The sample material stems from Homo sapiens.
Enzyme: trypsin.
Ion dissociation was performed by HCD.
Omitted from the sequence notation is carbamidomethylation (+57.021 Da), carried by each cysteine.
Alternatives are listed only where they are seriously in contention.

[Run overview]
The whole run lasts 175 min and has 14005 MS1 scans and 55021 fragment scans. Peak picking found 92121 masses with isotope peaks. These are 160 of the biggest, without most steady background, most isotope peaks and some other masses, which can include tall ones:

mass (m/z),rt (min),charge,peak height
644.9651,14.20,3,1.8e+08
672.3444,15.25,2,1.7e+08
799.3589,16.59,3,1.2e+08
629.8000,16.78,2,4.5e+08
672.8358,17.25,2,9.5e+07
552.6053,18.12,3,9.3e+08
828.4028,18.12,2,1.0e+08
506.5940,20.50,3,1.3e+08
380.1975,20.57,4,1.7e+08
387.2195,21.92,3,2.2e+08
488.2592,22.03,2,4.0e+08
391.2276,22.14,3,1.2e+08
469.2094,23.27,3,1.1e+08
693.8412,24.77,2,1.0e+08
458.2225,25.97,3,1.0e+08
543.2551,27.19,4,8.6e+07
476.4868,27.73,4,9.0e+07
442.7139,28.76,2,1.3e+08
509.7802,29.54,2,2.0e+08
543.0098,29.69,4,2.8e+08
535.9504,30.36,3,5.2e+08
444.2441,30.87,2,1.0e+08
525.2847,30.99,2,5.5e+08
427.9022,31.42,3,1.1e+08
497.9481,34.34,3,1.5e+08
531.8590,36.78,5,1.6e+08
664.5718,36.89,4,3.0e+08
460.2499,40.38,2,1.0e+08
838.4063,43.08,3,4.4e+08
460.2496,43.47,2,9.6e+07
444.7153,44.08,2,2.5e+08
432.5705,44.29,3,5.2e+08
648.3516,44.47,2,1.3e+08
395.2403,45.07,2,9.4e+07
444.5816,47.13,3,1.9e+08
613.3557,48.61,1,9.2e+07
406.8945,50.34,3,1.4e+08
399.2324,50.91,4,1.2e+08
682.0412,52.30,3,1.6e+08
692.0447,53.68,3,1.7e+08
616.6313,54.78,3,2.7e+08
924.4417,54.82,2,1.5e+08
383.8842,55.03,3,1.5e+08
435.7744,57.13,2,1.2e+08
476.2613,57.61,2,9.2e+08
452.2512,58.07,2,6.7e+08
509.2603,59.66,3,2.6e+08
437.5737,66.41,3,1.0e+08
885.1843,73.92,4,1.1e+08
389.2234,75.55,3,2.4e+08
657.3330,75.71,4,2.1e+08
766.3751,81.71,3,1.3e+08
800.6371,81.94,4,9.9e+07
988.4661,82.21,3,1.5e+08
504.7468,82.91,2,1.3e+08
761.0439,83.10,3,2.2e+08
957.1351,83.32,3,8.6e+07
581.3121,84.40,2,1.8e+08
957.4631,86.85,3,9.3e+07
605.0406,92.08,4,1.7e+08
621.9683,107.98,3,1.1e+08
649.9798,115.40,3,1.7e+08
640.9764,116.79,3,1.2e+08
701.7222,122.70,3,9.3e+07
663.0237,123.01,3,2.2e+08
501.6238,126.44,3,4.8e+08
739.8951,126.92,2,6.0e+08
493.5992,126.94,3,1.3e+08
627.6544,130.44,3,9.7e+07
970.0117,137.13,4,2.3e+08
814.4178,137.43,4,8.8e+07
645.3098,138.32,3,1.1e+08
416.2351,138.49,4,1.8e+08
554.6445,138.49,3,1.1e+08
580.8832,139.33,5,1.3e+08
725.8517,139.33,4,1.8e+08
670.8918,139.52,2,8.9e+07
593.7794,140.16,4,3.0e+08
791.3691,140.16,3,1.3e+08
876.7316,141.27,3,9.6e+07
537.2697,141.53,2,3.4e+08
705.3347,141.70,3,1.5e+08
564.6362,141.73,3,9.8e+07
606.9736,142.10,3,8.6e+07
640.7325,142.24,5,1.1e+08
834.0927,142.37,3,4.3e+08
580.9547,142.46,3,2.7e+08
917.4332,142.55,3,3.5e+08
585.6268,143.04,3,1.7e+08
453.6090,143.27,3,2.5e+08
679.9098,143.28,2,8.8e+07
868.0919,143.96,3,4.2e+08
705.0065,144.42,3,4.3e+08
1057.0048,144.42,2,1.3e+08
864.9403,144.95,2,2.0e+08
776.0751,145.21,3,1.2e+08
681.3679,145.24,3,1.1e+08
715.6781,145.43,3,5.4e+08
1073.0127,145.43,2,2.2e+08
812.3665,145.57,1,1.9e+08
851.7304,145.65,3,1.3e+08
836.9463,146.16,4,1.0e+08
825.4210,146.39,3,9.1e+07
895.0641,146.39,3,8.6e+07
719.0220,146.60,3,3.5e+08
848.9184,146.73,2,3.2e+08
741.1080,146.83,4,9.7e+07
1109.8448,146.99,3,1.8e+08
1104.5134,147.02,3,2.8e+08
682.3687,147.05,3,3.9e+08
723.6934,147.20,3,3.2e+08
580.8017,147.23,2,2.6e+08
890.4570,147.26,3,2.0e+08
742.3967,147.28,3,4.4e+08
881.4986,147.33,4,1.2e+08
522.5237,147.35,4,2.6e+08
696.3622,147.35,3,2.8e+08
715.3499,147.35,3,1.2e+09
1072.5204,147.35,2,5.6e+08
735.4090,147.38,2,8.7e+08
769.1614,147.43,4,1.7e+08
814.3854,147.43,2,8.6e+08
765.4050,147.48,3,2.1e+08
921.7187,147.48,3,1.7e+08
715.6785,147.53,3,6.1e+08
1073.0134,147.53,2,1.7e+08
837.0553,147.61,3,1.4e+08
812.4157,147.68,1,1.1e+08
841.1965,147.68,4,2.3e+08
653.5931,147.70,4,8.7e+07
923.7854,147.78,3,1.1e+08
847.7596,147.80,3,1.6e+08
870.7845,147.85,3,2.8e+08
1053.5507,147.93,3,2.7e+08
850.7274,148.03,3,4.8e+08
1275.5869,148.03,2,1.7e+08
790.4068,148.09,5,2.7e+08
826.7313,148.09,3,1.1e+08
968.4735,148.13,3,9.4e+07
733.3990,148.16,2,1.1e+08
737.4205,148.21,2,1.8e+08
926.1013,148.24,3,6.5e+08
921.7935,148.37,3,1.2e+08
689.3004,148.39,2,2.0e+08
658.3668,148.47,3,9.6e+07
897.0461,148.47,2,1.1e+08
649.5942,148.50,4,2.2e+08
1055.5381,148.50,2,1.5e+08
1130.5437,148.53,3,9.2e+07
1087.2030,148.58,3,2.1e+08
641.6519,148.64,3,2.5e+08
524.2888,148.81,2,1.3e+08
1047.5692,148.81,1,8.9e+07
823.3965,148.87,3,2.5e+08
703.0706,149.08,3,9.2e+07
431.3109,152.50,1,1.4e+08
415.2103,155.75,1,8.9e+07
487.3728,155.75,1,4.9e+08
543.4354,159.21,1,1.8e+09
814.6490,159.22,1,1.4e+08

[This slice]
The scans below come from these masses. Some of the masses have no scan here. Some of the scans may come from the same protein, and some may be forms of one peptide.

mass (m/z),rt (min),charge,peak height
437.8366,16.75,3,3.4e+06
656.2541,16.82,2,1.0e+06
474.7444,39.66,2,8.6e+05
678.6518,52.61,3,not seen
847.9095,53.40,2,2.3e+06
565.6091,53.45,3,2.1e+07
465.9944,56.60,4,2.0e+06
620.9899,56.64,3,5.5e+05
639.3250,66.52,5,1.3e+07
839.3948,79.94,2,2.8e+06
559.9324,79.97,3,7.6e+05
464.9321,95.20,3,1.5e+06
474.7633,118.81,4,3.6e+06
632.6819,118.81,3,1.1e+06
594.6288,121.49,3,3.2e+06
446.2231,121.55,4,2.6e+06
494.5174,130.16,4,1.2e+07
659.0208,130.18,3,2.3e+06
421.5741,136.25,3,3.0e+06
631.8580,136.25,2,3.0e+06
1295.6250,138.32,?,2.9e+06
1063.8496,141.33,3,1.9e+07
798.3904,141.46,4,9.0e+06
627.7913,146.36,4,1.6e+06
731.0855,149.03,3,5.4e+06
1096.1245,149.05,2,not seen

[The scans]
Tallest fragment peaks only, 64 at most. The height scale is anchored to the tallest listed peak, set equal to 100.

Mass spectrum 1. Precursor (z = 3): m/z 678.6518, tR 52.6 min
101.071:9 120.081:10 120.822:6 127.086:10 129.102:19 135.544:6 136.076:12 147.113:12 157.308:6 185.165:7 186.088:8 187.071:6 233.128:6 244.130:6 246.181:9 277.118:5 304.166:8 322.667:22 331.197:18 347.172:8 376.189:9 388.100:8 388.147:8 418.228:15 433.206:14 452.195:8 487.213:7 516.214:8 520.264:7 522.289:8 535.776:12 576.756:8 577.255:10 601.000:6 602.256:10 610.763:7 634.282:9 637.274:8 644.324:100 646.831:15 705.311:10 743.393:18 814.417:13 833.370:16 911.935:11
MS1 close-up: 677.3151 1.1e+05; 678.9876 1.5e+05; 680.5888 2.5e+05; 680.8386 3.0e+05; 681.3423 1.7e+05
Peptide call: KENDFAQSGQDAVPESPSK - near certain
Protein: NUAK family SNF1-like kinase 1 (NUAK1, O60285)
Peak assignments: 644.324 is y6, 322.667 is y6++, 129.102 is y1-H2O, 331.197 is y3, 743.393 is y7, 833.370 is b7, 418.228 is y4, 147.113 is y1, 120.081 is F immonium, 705.311 is b6, 101.071 is Q immonium, 634.282 is b5, 388.147 is int SGQD, 186.088 is int GQ, 637.274 is b12-H2O++, 347.172 is int FAQ, 452.195 is b8-NH3++, 610.763 is b11++, 487.213 is b4, 187.071 is int DA

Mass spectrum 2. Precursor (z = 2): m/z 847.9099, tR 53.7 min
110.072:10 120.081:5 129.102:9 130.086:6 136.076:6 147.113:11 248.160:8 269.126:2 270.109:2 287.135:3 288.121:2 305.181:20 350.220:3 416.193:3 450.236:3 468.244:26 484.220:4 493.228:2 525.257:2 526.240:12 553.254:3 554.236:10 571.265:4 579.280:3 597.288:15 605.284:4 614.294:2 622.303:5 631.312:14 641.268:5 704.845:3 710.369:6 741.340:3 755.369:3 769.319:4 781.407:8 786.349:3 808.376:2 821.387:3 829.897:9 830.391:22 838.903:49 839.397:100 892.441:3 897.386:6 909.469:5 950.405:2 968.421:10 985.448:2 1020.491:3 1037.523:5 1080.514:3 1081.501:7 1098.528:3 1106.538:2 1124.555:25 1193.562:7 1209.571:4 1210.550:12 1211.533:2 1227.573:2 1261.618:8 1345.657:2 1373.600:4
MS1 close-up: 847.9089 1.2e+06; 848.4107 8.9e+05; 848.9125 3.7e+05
Peptide call: QGTFHSQQALEYGTK - near certain
Protein: Succinate--CoA ligase [ADP/GDP-forming] subunit alpha, mitochondrial (SUCLG1, P53597)
Peak assignments: 839.397 is prec-NH3++, 838.903 is prec-H2O++, 468.244 is y4, 1124.555 is y10, 305.181 is y3, 597.288 is y5, 631.312 is y11++, 1210.550 is b11-NH3, 147.113 is y1, 554.236 is b5-NH3, 110.072 is H immonium, 968.421 is b9-NH3, 129.102 is y1-H2O, 248.160 is y2, 1261.618 is y11, 781.407 is y7, 1081.501 is b10-NH3, 136.076 is Y immonium, 897.386 is b8-NH3, 710.369 is y6, 130.086 is y1-NH3, 641.268 is b6-NH3, 909.469 is y8, 120.081 is F immonium, 1037.523 is y9, 622.303 is y11-H2O++, 1209.571 is b11-H2O, 1373.600 is b12-NH3, 605.284 is b11-H2O++, 571.265 is b5, 769.319 is b7-NH3, 484.220 is b9-H2O++, 704.845 is y12++, 755.369 is y13++, 553.254 is b5-H2O, 287.135 is b3, 416.193 is b4-H2O, 892.441 is y8-NH3, 1080.514 is b10-H2O, 450.236 is y4-H2O, 1020.491 is y9-NH3, 786.349 is b7, 579.280 is y5-H2O, 1098.528 is b10, 1227.573 is b11, 985.448 is b9, 614.294 is b11++, 269.126 is b3-H2O, 493.228 is b9++, 270.109 is b3-NH3, 1106.538 is y10-H2O

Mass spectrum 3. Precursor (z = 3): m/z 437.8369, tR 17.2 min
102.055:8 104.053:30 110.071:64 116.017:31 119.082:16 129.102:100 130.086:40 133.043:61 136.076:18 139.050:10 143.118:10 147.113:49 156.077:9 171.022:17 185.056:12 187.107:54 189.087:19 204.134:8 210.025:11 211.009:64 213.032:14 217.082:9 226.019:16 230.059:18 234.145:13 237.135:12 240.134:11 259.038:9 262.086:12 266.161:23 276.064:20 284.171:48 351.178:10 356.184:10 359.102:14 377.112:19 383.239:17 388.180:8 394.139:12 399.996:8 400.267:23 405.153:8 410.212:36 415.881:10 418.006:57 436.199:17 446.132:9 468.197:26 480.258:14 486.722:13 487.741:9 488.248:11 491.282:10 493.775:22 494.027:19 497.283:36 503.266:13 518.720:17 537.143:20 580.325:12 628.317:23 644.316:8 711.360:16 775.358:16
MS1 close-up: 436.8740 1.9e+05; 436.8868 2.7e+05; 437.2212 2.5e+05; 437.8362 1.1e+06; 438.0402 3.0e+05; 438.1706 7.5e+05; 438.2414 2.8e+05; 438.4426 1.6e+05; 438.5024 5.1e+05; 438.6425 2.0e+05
Peptide call: CDTCMM[+15.9949]NVHK - toss-up; or CDTCM[+15.9949]MNVHK - toss-up
The site of the modification is ambiguous.
Protein: Protein kinase C beta type (PRKCB, P05771)
Peak assignments for the leading candidate: 129.102 is y1-H2O, 110.071 is H immonium, 133.043 is a1, 147.113 is y1, 284.171 is y2, 130.086 is y1-NH3, 497.283 is y4, 104.053 is M immonium, 468.197 is y7++, 266.161 is y2-H2O, 276.064 is b2, 537.143 is b4, 377.112 is b3, 436.199 is y7-CH4SO++, 383.239 is y3, 518.720 is y8++, 775.358 is y6, 711.360 is y6-CH4SO, 480.258 is y4-NH3, 359.102 is b3-H2O, 486.722 is y8-CH4SO++, 351.178 is int NVH, 356.184 is y6-CH4SO++, 388.180 is y6++, 644.316 is y5

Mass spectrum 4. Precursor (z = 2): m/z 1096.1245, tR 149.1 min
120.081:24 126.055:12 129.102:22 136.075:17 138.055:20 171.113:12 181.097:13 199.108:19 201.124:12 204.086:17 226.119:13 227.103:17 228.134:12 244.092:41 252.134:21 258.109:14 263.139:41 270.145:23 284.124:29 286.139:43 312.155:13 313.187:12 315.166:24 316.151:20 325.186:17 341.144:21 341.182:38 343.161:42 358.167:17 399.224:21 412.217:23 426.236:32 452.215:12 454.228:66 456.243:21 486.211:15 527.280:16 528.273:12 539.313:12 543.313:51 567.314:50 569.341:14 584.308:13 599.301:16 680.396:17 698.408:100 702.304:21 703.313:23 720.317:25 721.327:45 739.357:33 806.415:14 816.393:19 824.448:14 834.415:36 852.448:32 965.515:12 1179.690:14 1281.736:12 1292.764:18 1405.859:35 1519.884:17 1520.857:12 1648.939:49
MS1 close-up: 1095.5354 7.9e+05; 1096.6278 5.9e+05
Peptide call: DAGVIAGLNVLRIINEPTAAAI - near certain
Protein: Heat shock 70 kDa protein 1A (HSPA1A, P0DMV8) (or a close relative)
Peak assignments: 454.228 is int INEP, 543.313 is y6, 1648.939 is b16, 343.161 is b4, 244.092 is b3, 341.182 is int PTAA, 1405.859 is b14, 315.166 is a4, 270.145 is int PTA, 412.217 is int PTAAA, 341.144 is int NEP, 252.134 is int PTA-H2O, 456.243 is b5, 1292.764 is b13, 1519.884 is b15, 527.280 is b6, 1179.690 is b12, 584.308 is b7, 1281.736 is y12, 228.134 is int AGV

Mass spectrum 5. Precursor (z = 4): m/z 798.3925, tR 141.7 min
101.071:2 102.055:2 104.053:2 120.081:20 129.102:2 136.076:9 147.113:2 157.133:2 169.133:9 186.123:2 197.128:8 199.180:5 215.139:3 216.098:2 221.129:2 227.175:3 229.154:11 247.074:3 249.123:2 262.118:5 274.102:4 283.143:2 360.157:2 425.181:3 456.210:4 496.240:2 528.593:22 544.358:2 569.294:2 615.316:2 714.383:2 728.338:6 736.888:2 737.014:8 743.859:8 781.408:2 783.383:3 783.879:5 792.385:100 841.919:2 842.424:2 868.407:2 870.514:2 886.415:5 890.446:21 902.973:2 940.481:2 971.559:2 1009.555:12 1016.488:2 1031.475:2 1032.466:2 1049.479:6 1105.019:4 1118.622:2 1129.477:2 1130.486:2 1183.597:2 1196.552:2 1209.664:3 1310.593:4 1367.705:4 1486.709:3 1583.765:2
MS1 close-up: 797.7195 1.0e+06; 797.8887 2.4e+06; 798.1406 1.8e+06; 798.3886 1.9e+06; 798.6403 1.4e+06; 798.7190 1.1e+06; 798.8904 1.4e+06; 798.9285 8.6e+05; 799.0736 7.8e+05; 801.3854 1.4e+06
Peptide call: LLSQEEGEYFNVPVPPEGSEANEELRQK at M+2 - very likely
Protein: Protein kinase C beta type (PRKCB, P05771)
Peak assignments: 792.385 is y14++, 528.593 is y14+++, 890.446 is y16++, 120.081 is F immonium, 136.076 is Y immonium, 169.133 is int VP-CO, 743.859 is y13++, 197.128 is int VP, 1049.479 is b9, 262.118 is int FN, 783.879 is y14-NH3++, 886.415 is b8, 199.180 is a2, 1310.593 is b11, 274.102 is int EGS, 783.383 is y14-H2O++, 227.175 is b2, 425.181 is int YFN, 1486.709 is y13, 129.102 is y1-H2O, 842.424 is y15++ isotope, 1196.552 is b10, 868.407 is b8-H2O, 147.113 is y1, 1583.765 is y14, 1031.475 is b9-H2O, 544.358 is y4, 841.919 is y15++, 102.055 is E immonium, 496.240 is y13+++, 216.098 is int SQ, 101.071 is Q immonium

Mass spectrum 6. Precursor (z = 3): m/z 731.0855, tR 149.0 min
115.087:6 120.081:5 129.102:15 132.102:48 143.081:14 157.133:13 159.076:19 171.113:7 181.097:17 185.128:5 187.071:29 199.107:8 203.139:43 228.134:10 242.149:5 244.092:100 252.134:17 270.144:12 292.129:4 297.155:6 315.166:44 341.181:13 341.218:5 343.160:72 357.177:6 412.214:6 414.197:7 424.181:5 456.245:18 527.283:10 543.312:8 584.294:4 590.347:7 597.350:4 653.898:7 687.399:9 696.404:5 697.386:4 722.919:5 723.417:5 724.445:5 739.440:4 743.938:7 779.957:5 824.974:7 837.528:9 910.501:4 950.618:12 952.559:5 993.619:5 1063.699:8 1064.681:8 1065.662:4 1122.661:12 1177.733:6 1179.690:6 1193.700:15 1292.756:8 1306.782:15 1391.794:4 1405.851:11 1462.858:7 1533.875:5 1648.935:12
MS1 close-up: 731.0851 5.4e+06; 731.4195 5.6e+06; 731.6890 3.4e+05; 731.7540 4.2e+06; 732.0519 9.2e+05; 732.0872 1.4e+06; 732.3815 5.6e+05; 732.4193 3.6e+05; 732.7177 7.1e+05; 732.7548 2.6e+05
The same neutral mass as scan 4, in a different charge state and at about the same time. Recurring here: that scan's b4, b5, b6, b12, b13, b14, b16 and y6.
Peptide call: DAGVIAGLNVLRIINEPTAAAI - near certain
Protein: Heat shock 70 kDa protein 1A (HSPA1A, P0DMV8) (or a close relative)
Peak assignments: 244.092 is b3, 343.160 is b4, 132.102 is y1, 315.166 is a4, 203.139 is y2, 187.071 is b2, 159.076 is a2, 456.245 is b5, 181.097 is int PT-H2O, 252.134 is int PTA-H2O, 143.081 is int AA, 341.181 is int PTAA, 270.144 is int PTA, 1648.935 is b16, 1405.851 is b14, 228.134 is int LN, 527.283 is b6, 1292.756 is b13, 543.312 is y6, 199.107 is int PT, 590.347 is b12++, 824.974 is b16++, 171.113 is int GL, 115.087 is int AA-CO, 1179.690 is b12, 357.177 is int INE, 185.128 is y2-H2O, 242.149 is int IAG, 341.218 is int IIN, 697.386 is b8, 910.501 is b10

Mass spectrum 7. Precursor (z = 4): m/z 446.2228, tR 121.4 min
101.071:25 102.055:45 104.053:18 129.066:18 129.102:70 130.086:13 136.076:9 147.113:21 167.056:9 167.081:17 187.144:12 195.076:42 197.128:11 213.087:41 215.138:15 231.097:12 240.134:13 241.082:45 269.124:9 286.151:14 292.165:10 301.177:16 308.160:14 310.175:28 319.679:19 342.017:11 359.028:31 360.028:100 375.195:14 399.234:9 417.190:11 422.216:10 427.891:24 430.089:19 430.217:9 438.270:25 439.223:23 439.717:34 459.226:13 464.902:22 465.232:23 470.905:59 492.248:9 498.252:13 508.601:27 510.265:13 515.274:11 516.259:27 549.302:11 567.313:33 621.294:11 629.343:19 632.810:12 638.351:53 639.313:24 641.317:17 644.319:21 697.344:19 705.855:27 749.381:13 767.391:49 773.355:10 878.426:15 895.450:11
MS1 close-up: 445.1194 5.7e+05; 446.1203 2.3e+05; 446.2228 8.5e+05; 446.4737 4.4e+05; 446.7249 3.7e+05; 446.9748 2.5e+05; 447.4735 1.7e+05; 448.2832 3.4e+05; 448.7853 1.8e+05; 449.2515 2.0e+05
Peptide call: EEIERMVQEAEKYK - near certain
Protein: Heat shock 70 kDa protein 1A (HSPA1A, P0DMV8)
Peak assignments: 129.102 is y1-H2O, 470.905 is y11+++, 638.351 is y5, 767.391 is y6, 102.055 is a1, 241.082 is b2-H2O, 439.717 is y7-NH3++, 567.313 is y4, 310.175 is y2, 516.259 is int ERMV, 705.855 is y11++, 508.601 is y12+++, 101.071 is Q immonium, 438.270 is y3, 639.313 is b5-H2O, 427.891 is y10+++, 439.223 is y7-H2O++, 147.113 is y1, 697.344 is y11-NH3++, 319.679 is y5++, 104.053 is M immonium, 878.426 is y7-NH3, 286.151 is int ER, 375.195 is y6-H2O++, 130.086 is y1-NH3, 749.381 is y6-H2O, 231.097 is a2, 549.302 is y4-H2O, 417.190 is int ERM, 895.450 is y7, 515.274 is int RMVQ, 292.165 is y2-H2O, 492.248 is int AEKY, 136.076 is Y immonium, 399.234 is int IER

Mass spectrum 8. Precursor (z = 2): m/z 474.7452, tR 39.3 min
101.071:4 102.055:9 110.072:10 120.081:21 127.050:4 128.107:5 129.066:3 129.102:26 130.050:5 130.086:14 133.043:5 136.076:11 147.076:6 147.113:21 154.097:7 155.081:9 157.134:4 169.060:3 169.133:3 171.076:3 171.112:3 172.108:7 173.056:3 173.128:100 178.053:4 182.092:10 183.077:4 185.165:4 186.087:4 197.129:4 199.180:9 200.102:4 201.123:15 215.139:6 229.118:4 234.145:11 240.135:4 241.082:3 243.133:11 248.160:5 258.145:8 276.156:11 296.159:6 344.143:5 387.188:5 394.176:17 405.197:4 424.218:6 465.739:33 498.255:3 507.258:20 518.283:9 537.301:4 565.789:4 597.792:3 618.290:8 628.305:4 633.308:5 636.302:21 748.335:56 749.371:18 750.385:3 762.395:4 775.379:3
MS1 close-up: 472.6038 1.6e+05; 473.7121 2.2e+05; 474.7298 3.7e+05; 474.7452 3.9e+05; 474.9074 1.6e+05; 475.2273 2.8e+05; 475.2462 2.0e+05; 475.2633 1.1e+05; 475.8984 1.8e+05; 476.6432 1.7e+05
Peptide call: QALEICSK - near certain
Protein: NUAK family SNF1-like kinase 1 (NUAK1, O60285)
Peak assignments: 465.739 is prec-H2O++, 129.102 is y1-H2O, 636.302 is y5, 147.113 is y1, 507.258 is y4, 394.176 is y3, 130.086 is y1-NH3, 234.145 is y2, 182.092 is b2-H2O, 102.055 is E immonium, 618.290 is y5-H2O, 172.108 is a2, 424.218 is b4-H2O, 296.159 is b3-NH3, 133.043 is C(cam) immonium, 101.071 is a1, 200.102 is b2, 537.301 is b5-H2O, 183.077 is b2-NH3
Likely co-fragmented peptide: SIDDLEEK, 2+, precursor 474.73. Ions: 201.123 is b2, 276.156 is y2, 405.197 is y3, 518.283 is y4, 633.308 is y5, 748.335 is y6

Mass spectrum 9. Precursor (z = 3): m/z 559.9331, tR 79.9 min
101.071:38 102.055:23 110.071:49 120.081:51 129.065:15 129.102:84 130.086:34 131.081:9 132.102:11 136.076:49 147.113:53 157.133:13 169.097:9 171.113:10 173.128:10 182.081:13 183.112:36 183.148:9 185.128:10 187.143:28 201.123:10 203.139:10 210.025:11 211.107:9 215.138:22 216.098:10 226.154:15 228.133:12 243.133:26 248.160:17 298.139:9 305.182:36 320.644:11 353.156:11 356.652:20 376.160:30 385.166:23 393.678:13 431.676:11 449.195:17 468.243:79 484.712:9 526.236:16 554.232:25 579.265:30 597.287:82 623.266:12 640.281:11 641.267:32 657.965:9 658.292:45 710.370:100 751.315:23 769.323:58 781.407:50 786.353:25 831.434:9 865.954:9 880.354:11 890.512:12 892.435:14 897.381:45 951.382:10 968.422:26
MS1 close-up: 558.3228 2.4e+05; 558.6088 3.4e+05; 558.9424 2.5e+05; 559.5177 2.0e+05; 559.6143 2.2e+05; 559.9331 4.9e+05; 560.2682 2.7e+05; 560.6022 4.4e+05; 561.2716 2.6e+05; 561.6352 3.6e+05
Compared with scan 2, this peptide measures about 17.03 Da lighter. The peaks in common include that scan's y1, y2, y3, y4, y5, y6 and y7. Shifted by that mass, divided by the ion's charge: that scan's b5 to 554.232, b7 to 769.323, b9 to 968.422, b9++ to 484.712.
Peptide call: [-17.0265]-QGTFHSQQALEYGTK - near certain
Protein: Succinate--CoA ligase [ADP/GDP-forming] subunit alpha, mitochondrial (SUCLG1, P53597)
Peak assignments: 710.370 is y6, 129.102 is y1-H2O, 597.287 is y5, 468.243 is y4, 769.323 is b7, 147.113 is y1, 120.081 is F immonium, 781.407 is y7, 110.071 is H immonium, 136.076 is Y immonium, 897.381 is b8, 101.071 is Q immonium, 305.182 is y3, 130.086 is y1-NH3, 641.267 is b6, 376.160 is b7-H2O++, 243.133 is int LE, 968.422 is b9, 554.232 is b5, 751.315 is b7-H2O, 102.055 is E immonium, 385.166 is b7++, 215.138 is int LE-CO, 449.195 is b8++, 248.160 is y2, 526.236 is a5, 892.435 is y8-NH3, 157.133 is int AL-CO, 353.156 is int HSQ, 880.354 is b8-NH3, 185.128 is int AL, 216.098 is int SQ, 484.712 is b9++

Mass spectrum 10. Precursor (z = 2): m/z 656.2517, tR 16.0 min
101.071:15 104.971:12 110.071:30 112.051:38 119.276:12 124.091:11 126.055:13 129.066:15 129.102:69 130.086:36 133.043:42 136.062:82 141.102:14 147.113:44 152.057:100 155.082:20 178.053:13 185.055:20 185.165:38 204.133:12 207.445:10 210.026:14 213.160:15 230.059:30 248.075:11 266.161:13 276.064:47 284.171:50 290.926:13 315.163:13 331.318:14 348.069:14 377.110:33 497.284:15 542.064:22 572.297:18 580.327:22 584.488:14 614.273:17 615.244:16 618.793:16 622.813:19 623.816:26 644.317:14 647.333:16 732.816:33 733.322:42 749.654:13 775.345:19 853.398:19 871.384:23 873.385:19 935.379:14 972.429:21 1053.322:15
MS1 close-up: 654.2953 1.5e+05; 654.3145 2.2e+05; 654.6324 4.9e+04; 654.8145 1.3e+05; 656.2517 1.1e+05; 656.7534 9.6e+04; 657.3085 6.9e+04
Peptide call: CDTCMM[+15.9949]NVHK - very likely; or CDTCM[+15.9949]MNVHK - long shot
The site of the modification is ambiguous.
Protein: Protein kinase C beta type (PRKCB, P05771)
Peak assignments for the leading candidate: 129.102 is y1-H2O, 284.171 is y2, 276.064 is b2, 147.113 is y1, 133.043 is a1, 130.086 is y1-NH3, 377.110 is b3, 110.071 is H immonium, 871.384 is y7-CH4SO, 775.345 is y6, 497.284 is y4, 644.317 is y5, 935.379 is y7, 266.161 is y2-H2O

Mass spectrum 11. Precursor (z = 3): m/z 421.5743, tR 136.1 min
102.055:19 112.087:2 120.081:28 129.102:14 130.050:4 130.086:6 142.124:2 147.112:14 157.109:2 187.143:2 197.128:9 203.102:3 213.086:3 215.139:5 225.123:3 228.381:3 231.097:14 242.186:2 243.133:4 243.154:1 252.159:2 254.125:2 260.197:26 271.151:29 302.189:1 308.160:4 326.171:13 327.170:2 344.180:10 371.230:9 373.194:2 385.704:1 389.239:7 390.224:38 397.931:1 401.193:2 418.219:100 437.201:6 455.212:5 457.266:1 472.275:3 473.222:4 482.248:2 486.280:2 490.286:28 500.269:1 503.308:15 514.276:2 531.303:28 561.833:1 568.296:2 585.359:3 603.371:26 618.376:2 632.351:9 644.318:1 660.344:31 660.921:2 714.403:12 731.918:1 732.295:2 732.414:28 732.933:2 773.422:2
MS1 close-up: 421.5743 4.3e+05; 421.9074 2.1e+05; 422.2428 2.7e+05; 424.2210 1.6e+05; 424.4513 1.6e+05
Peptide call: RNFLELTELK - near certain
Protein: V-type proton ATPase 116 kDa subunit a 1 (ATP6V0A1, Q93050)
Peak assignments: 418.219 is b3, 390.224 is a3, 660.344 is b5, 271.151 is b2, 120.081 is F immonium, 531.303 is b4, 490.286 is y4, 732.414 is y6, 260.197 is y2, 603.371 is y5, 102.055 is E immonium, 503.308 is a4, 129.102 is y1-H2O, 147.112 is y1, 231.097 is int TE, 326.171 is int ELT-H2O, 714.403 is y6-H2O, 344.180 is int ELT, 632.351 is a5, 197.128 is int LT-H2O, 371.230 is y3-H2O, 389.239 is y3, 130.086 is y1-NH3, 215.139 is int LT, 243.133 is int LE, 473.222 is int ELTE, 585.359 is y5-H2O, 225.123 is int LE-H2O, 203.102 is int TE-CO, 213.086 is int TE-H2O, 472.275 is y4-H2O, 514.276 is b4-NH3, 242.186 is y2-H2O, 773.422 is b6, 401.193 is b3-NH3, 187.143 is int LT-CO, 254.125 is b2-NH3, 112.087 is R-NH3 immonium, 243.154 is a2, 302.189 is y5++, 457.266 is int LELT

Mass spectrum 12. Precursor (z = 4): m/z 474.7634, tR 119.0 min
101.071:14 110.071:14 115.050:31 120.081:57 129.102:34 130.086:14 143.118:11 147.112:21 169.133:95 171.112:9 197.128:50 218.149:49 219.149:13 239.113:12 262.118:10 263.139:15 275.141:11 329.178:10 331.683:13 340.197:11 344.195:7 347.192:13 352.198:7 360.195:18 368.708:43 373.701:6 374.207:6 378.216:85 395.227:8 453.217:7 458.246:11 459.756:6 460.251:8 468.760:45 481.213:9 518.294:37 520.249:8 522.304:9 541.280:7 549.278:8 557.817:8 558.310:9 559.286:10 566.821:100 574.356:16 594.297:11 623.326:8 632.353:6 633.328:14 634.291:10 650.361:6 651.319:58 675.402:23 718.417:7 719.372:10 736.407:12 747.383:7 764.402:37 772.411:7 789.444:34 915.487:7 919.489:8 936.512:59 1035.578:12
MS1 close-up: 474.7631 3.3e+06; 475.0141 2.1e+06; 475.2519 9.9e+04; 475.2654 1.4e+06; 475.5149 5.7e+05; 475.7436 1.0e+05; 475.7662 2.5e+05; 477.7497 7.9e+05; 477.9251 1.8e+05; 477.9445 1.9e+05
Peptide call: GGQTHLGLPVFNTVKEAK - near certain
Protein: Succinate--CoA ligase [ADP/GDP-forming] subunit alpha, mitochondrial (SUCLG1, P53597)
Peak assignments: 566.821 is y10++, 169.133 is int PV-CO, 378.216 is y10+++, 936.512 is y8, 651.319 is b7, 120.081 is F immonium, 197.128 is int PV, 218.149 is y2, 468.760 is y8++, 518.294 is y9++, 764.402 is b8, 789.444 is y7, 129.102 is y1-H2O, 115.050 is b2, 675.402 is y6, 147.112 is y1, 574.356 is y5, 110.071 is H immonium, 101.071 is Q immonium, 130.086 is y1-NH3, 347.192 is y3, 736.407 is a8, 1035.578 is y9, 239.113 is int TH, 594.297 is b6, 143.118 is int LG-CO, 634.291 is b7-NH3, 329.178 is y3-H2O, 262.118 is int FN, 559.286 is int PVFNT, 481.213 is b5, 558.310 is y10-NH3++, 171.112 is int LG, 395.227 is y7++, 460.251 is y8-NH3++, 919.489 is y8-NH3, 623.326 is a7, 557.817 is y10-H2O++, 772.411 is y7-NH3, 747.383 is b8-NH3, 344.195 is int PVF, 453.217 is a5, 352.198 is int THL, 459.756 is y8-H2O++, 373.701 is b8-H2O++

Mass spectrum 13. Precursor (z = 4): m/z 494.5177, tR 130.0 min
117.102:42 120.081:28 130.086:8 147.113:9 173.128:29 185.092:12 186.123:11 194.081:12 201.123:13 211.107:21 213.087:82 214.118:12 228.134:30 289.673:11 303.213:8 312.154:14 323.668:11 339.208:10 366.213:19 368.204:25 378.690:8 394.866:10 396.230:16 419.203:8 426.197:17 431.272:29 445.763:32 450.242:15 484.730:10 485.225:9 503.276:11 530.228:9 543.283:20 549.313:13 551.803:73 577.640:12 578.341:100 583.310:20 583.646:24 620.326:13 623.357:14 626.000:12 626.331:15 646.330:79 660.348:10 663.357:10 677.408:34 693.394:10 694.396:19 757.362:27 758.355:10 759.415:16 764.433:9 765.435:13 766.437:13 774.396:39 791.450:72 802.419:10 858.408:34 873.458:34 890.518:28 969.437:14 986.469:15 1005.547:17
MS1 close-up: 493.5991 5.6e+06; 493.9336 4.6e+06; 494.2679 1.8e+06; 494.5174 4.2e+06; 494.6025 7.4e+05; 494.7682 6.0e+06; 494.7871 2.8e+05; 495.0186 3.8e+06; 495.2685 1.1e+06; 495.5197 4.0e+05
Peptide call: VQFRDLNPDVNVFQRK - near certain
Protein: V-type proton ATPase 116 kDa subunit a 1 (ATP6V0A1, Q93050)
Peak assignments: 578.341 is y4, 213.087 is int PD, 646.330 is b5, 551.803 is y9++, 791.450 is y6, 873.458 is b7, 677.408 is y5, 445.763 is y7++, 228.134 is b2, 431.272 is y3, 120.081 is F immonium, 890.518 is y7, 368.204 is y9+++, 583.646 is y14+++ isotope, 211.107 is b2-NH3, 583.310 is y14+++, 426.197 is int NPDV, 1005.547 is y8, 396.230 is y6++, 759.415 is b6, 626.331 is y15+++ isotope, 312.154 is int PDV, 626.000 is y15+++, 185.092 is int PD-CO, 214.118 is int VN, 503.276 is y8++, 323.668 is b5++, 186.123 is int VN-CO, 289.673 is y4++, 339.208 is y5++, 147.113 is y1, 303.213 is y2, 419.203 is int FRD, 130.086 is y1-NH3

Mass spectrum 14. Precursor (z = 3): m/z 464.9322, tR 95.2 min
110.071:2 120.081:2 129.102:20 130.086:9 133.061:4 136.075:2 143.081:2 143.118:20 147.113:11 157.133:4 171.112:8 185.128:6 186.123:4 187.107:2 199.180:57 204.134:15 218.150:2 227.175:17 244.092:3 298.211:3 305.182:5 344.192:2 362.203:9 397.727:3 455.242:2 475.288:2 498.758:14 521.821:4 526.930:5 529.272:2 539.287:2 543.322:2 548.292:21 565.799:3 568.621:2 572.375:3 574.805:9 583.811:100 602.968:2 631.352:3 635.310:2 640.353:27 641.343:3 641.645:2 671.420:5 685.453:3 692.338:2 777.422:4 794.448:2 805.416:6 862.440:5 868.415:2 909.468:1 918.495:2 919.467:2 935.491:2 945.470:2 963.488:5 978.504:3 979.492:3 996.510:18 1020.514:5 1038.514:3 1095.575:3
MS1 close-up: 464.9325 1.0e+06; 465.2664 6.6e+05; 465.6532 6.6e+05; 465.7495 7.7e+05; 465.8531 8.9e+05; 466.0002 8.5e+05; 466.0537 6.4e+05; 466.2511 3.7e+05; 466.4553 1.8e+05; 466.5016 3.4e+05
Peptide call: LLAVSDRYLGTGK - near certain
Protein: Presequence protease, mitochondrial (PITRM1, Q5JRX3)
Peak assignments: 583.811 is y11++, 199.180 is a2, 640.353 is y12++, 548.292 is y10++, 129.102 is y1-H2O, 143.118 is int AV-CO, 996.510 is y9, 227.175 is b2, 204.134 is y2, 498.758 is y9++, 147.113 is y1, 362.203 is y4, 574.805 is y11-H2O++, 130.086 is y1-NH3, 171.112 is int AV, 185.128 is int LA, 305.182 is y3, 186.123 is y2-H2O, 157.133 is int LA-CO, 777.422 is y7-NH3, 397.727 is y7++, 978.504 is y9-H2O, 1095.575 is y10, 298.211 is b3, 631.352 is y12-H2O++, 455.242 is y8++, 136.075 is Y immonium, 187.107 is y2-NH3, 475.288 is y5, 918.495 is b8, 794.448 is y7, 539.287 is y10-H2O++, 344.192 is y4-H2O

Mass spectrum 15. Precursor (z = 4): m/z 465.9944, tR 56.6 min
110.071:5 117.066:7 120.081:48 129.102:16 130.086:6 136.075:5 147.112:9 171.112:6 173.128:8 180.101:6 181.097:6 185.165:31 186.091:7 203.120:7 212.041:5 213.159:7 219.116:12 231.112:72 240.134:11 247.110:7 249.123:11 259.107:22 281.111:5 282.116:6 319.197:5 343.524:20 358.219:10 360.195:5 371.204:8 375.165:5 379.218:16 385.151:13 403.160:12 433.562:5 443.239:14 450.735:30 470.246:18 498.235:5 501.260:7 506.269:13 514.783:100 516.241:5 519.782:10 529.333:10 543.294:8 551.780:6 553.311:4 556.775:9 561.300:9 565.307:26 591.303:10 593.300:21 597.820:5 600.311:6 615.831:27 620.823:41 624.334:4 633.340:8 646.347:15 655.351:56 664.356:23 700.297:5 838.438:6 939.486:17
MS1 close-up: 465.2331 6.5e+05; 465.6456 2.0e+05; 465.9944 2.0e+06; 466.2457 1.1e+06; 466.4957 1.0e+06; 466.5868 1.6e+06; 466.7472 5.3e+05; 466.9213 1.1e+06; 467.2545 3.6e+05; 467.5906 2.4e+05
Peptide call: EFGSLPTTPSEQRQRK - very likely
Protein: Syntaxin-7 (STX7, O15400)
Peak assignments: 514.783 is y8++, 655.351 is y11-H2O++, 120.081 is F immonium, 615.831 is y10++, 565.307 is y9++, 664.356 is y11++, 259.107 is b2-H2O, 343.524 is y8+++, 129.102 is y1-H2O, 443.239 is y11+++, 506.269 is y8-NH3++, 403.160 is b4-H2O, 249.123 is a2, 358.219 is y5++, 147.112 is y1, 130.086 is y1-NH3, 516.241 is b5-H2O
Likely co-fragmented peptide: VIM[+15.9949]VTGDHPITAK, 3+, precursor 466.59. Ions: 213.159 is b2, 319.197 is y3, 360.195 is b3, 529.333 is y5, 838.438 is y8, 939.486 is y9

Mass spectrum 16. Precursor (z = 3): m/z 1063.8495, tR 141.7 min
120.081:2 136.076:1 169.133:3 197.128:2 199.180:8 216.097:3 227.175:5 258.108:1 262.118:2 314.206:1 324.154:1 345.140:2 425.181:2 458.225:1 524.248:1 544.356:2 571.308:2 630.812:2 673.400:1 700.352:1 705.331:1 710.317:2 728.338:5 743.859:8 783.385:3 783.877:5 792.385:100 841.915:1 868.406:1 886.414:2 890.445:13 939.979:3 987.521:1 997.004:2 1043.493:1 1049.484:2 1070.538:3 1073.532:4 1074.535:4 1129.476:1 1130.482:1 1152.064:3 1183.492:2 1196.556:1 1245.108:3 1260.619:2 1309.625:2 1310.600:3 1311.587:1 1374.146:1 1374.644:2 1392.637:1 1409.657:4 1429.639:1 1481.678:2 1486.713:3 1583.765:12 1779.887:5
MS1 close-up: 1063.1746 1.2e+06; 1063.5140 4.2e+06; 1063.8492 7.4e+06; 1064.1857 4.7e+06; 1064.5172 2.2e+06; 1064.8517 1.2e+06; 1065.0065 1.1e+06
Peptide call: LLSQEEGEYFNVPVPPEGSEANEELRQK at M+1 - near certain
Protein: Protein kinase C beta type (PRKCB, P05771)
Peak assignments: 792.385 is y14++, 890.445 is y16++, 1583.765 is y14, 199.180 is a2, 743.859 is y13++, 227.175 is b2, 783.877 is y14-NH3++, 1779.887 is y16, 1409.657 is b12, 169.133 is int VP-CO, 1486.713 is y13, 939.979 is y17++, 216.097 is int SQ, 783.385 is y14-H2O++, 1245.108 is y22++, 1070.538 is y19++, 1152.064 is y20++, 1310.600 is b11, 1374.644 is y24++ isotope, 345.140 is int SQE, 1049.484 is b9, 886.414 is b8, 1260.619 is y11, 1481.678 is y26++, 120.081 is F immonium, 997.004 is y18++, 197.128 is int VP, 630.812 is y11++, 425.181 is int YFN, 544.356 is y4, 1309.625 is y23++, 262.118 is int FN, 571.308 is b5, 987.521 is y8, 324.154 is int PPE, 841.915 is y15++, 1392.637 is b12-NH3, 700.352 is b6, 458.225 is int LSQE, 673.400 is y5, 136.076 is Y immonium, 258.108 is int QE, 868.406 is b8-H2O, 314.206 is b3, 524.248 is int YFNV, 1374.146 is y24++, 1196.556 is b10

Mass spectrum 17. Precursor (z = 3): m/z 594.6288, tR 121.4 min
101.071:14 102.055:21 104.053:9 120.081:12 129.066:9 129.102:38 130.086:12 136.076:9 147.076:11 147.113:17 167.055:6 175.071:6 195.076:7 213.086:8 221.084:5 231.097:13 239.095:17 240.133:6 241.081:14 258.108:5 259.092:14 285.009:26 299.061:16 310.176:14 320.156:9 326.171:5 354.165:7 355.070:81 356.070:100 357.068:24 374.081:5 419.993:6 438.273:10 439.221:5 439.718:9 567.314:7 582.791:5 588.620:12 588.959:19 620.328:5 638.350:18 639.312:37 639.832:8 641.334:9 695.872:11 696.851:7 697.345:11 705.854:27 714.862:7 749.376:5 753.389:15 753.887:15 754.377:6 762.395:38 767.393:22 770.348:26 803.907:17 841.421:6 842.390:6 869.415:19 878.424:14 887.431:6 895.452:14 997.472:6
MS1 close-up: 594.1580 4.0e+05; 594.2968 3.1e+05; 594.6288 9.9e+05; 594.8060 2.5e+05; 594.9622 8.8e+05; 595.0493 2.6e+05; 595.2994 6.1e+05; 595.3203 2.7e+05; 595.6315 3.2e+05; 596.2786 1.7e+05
Same neutral mass as scan 7, in a different charge state and at about the same time. Recurring here: that scan's y1, y2, y3, y4, y5, y6, y7 and y11++.
Peptide call: EEIERMVQEAEKYK - near certain
Protein: Heat shock 70 kDa protein 1A (HSPA1A, P0DMV8)
Peak assignments: 129.102 is y1-H2O, 762.395 is y12++, 639.312 is b5-H2O, 705.854 is y11++, 770.348 is b6-H2O, 767.393 is y6, 102.055 is a1, 869.415 is b7-H2O, 588.959 is prec-NH3+++, 638.350 is y5, 147.113 is y1, 753.887 is y12-NH3++, 753.389 is y12-H2O++, 310.176 is y2, 241.081 is b2-H2O, 259.092 is b2, 101.071 is Q immonium, 895.452 is y7, 878.424 is y7-NH3, 231.097 is a2, 130.086 is y1-NH3, 588.620 is prec-H2O+++, 147.076 is y2-NH3++, 697.345 is y11-NH3++, 438.273 is y3, 320.156 is b5-H2O++, 641.334 is y10++, 136.076 is Y immonium, 439.718 is y7-NH3++, 104.053 is M immonium, 567.314 is y4, 696.851 is y11-H2O++, 354.165 is b3-H2O, 997.472 is b8-H2O, 887.431 is b7, 749.376 is y6-H2O, 439.221 is y7-H2O++, 258.108 is int QE

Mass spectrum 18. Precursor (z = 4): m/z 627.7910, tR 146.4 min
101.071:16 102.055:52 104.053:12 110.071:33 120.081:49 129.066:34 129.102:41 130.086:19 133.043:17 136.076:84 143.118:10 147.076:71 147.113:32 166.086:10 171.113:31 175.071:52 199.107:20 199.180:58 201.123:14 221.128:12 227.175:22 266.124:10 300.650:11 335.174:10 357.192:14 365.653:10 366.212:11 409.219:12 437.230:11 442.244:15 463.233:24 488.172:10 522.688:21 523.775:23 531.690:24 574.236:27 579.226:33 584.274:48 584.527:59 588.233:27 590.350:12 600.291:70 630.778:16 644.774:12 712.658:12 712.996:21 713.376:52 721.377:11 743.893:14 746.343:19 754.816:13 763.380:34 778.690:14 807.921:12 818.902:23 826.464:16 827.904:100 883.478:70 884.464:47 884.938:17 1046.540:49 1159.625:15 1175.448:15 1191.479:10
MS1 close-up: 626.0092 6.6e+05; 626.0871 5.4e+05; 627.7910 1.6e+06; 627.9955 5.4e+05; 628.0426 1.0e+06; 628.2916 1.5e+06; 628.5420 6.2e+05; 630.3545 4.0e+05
Peptide call: SSPTFCDHCGSLLYGLIHQGMK - near certain
Protein: Protein kinase C beta type (PRKCB, P05771)
Peak assignments: 136.076 is Y immonium, 147.076 is a2, 883.478 is y8, 600.291 is y5, 584.527 is y20++++ isotope, 199.180 is int LL-CO, 713.376 is y6, 175.071 is b2, 120.081 is F immonium, 1046.540 is y9, 584.274 is y20++++, 129.102 is y1-H2O, 110.071 is H immonium, 147.113 is y1, 171.113 is int GL, 463.233 is y4, 523.775 is y9++, 227.175 is int LL, 712.996 is y18+++ isotope, 199.107 is int PT, 130.086 is y1-NH3, 746.343 is y19+++, 133.043 is C(cam) immonium, 826.464 is y7, 101.071 is Q immonium, 1159.625 is y10, 442.244 is y8++, 357.192 is y6++, 778.690 is y20+++, 201.123 is int SL, 712.658 is y18+++, 104.053 is M immonium, 300.650 is y5++, 335.174 is y3, 266.124 is int HQ, 143.118 is int GL-CO

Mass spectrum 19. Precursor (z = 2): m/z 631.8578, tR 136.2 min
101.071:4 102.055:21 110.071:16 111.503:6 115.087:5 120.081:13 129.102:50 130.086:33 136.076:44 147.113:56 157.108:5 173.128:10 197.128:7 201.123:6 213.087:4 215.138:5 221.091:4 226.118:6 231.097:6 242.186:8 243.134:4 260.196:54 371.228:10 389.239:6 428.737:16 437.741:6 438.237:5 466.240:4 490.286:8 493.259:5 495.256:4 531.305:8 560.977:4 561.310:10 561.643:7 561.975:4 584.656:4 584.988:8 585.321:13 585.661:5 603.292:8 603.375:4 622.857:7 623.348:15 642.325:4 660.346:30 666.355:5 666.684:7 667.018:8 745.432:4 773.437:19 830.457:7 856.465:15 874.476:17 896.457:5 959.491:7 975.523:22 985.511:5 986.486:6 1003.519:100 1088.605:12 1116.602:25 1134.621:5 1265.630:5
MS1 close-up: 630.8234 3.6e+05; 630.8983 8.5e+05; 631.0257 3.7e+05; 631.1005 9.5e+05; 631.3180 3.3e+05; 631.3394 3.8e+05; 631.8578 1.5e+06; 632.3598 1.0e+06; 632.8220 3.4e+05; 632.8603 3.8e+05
Same neutral mass as scan 11, in a different charge state and at about the same time. Recurring here: that scan's b4, b5, b6, y1, y2, y3, y4 and y5.
Peptide call: RNFLELTELK - near certain
Protein: V-type proton ATPase 116 kDa subunit a 1 (ATP6V0A1, Q93050)
Peak assignments: 1003.519 is b8, 147.113 is y1, 260.196 is y2, 129.102 is y1-H2O, 130.086 is y1-NH3, 660.346 is b5, 1116.602 is b9, 975.523 is a8, 102.055 is E immonium, 773.437 is b6, 874.476 is b7, 428.737 is b7-H2O++, 623.348 is prec-NH3++, 856.465 is b7-H2O, 120.081 is F immonium, 1088.605 is y9-H2O, 371.228 is y3-H2O, 490.286 is y4, 531.305 is b4, 242.186 is y2-H2O, 622.857 is prec-H2O++, 197.128 is int LT-H2O, 986.486 is b8-NH3, 231.097 is int TE, 389.239 is y3, 437.741 is b7++, 493.259 is b8-H2O++, 215.138 is int LT, 985.511 is b8-H2O, 243.134 is int LE, 213.087 is int TE-H2O, 745.432 is a6, 603.375 is y5
Likely co-fragmented peptide: YGLSAHPVAPQMFGYAGK, 3+, precursor 631.98. Ions: 221.091 is b2, 438.237 is y4, 495.256 is y5, 642.325 is y6, 896.457 is b9, 1265.630 is y12

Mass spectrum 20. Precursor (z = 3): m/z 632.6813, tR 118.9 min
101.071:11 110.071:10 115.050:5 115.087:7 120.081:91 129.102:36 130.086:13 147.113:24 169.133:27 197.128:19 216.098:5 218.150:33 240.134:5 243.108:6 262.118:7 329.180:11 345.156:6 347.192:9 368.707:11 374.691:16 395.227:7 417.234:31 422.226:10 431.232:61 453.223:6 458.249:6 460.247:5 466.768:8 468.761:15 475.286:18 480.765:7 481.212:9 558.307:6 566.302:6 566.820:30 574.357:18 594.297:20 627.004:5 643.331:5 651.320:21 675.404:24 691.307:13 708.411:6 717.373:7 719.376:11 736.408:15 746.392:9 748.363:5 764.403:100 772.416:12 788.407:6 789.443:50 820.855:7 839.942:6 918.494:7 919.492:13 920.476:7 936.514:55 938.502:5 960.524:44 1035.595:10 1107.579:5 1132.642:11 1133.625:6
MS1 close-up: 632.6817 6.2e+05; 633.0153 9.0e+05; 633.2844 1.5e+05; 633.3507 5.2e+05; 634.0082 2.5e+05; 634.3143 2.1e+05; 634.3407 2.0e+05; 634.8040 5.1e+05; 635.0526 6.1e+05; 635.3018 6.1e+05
Same neutral mass as scan 12, in a different charge state and at about the same time. Recurring here: that scan's y3, y5, y6, y7, y7++, y8, y8++ and y10++.
Peptide call: GGQTHLGLPVFNTVKEAK - near certain
Protein: Succinate--CoA ligase [ADP/GDP-forming] subunit alpha, mitochondrial (SUCLG1, P53597)
Peak assignments: 764.403 is b8, 120.081 is F immonium, 431.232 is b9++, 936.514 is y8, 789.443 is y7, 960.524 is b10, 129.102 is y1-H2O, 218.150 is y2, 566.820 is y10++, 169.133 is int PV-CO, 675.404 is y6, 147.113 is y1, 651.320 is b7, 594.297 is b6, 197.128 is int PV, 574.357 is y5, 475.286 is y4, 736.408 is a8, 468.761 is y8++, 919.492 is y8-NH3, 130.086 is y1-NH3, 772.416 is y7-NH3, 101.071 is Q immonium, 1132.642 is y10, 329.180 is y3-H2O, 110.071 is H immonium, 422.226 is b9-H2O++, 347.192 is y3, 481.212 is b5, 746.392 is b8-H2O, 262.118 is int FN, 918.494 is y8-H2O, 480.765 is b10++, 395.227 is y7++, 708.411 is y13++, 558.307 is y10-NH3++, 566.302 is a6, 453.223 is a5, 839.942 is b16++, 243.108 is b3, 216.098 is int NT, 627.004 is prec-NH3+++, 1107.579 is b11, 460.247 is y8-NH3++, 115.050 is b2

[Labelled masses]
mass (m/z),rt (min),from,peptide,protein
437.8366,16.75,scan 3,CDTCMM[+15.9949]NVHK (site uncertain),PRKCB
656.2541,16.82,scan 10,CDTCMM[+15.9949]NVHK (site uncertain),PRKCB
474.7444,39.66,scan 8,QALEICSK,NUAK1
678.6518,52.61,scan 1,KENDFAQSGQDAVPESPSK,NUAK1
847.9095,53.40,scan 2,QGTFHSQQALEYGTK,SUCLG1
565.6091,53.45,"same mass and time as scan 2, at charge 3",QGTFHSQQALEYGTK,SUCLG1
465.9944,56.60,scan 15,EFGSLPTTPSEQRQRK,STX7
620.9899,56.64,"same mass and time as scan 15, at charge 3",EFGSLPTTPSEQRQRK,STX7
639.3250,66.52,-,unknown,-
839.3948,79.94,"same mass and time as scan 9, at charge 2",[-17.0265]-QGTFHSQQALEYGTK,SUCLG1
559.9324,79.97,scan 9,[-17.0265]-QGTFHSQQALEYGTK,SUCLG1
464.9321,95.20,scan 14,LLAVSDRYLGTGK,PITRM1
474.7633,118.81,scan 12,GGQTHLGLPVFNTVKEAK,SUCLG1
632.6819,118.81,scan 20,GGQTHLGLPVFNTVKEAK,SUCLG1
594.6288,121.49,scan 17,EEIERMVQEAEKYK,HSPA1A
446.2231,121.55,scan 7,EEIERMVQEAEKYK,HSPA1A
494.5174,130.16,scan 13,VQFRDLNPDVNVFQRK,ATP6V0A1
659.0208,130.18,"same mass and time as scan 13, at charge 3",VQFRDLNPDVNVFQRK,ATP6V0A1
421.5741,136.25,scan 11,RNFLELTELK,ATP6V0A1
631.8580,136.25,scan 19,RNFLELTELK,ATP6V0A1
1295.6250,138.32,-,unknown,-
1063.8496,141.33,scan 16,LLSQEEGEYFNVPVPPEGSEANEELRQK at M+1,PRKCB
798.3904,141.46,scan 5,LLSQEEGEYFNVPVPPEGSEANEELRQK at M+2,PRKCB
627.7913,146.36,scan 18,SSPTFCDHCGSLLYGLIHQGMK,PRKCB
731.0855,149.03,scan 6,DAGVIAGLNVLRIINEPTAAAI,HSPA1A (or a close relative)
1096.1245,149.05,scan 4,DAGVIAGLNVLRIINEPTAAAI,HSPA1A (or a close relative)

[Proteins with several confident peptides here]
- Scans 1 and 8: 2 peptides of NUAK family SNF1-like kinase 1 (NUAK1, O60285). These scans cover residues 373-391 and 652-659 of its 661 residues.
- Scans 2, 9, 12 and 20: 2 peptides of Succinate--CoA ligase [ADP/GDP-forming] subunit alpha, mitochondrial (SUCLG1, P53597). These scans cover residues 67-81 and 91-108 of its 346 residues.
- Scans 3, 5, 10, 16 and 18: 3 peptides of Protein kinase C beta type (PRKCB, P05771). These scans cover residues 110-141 and 277-304 of its 671 residues.
- Scans 4, 6, 7 and 17: 2 peptides of Heat shock 70 kDa protein 1A (HSPA1A, P0DMV8). These scans cover residues 160-181 and 513-526 of its 641 residues. 1 of the peptides could also come from a close relative.
- Scans 11, 13 and 19: 2 peptides of V-type proton ATPase 116 kDa subunit a 1 (ATP6V0A1, Q93050). These scans cover residues 35-50 and 120-129 of its 837 residues.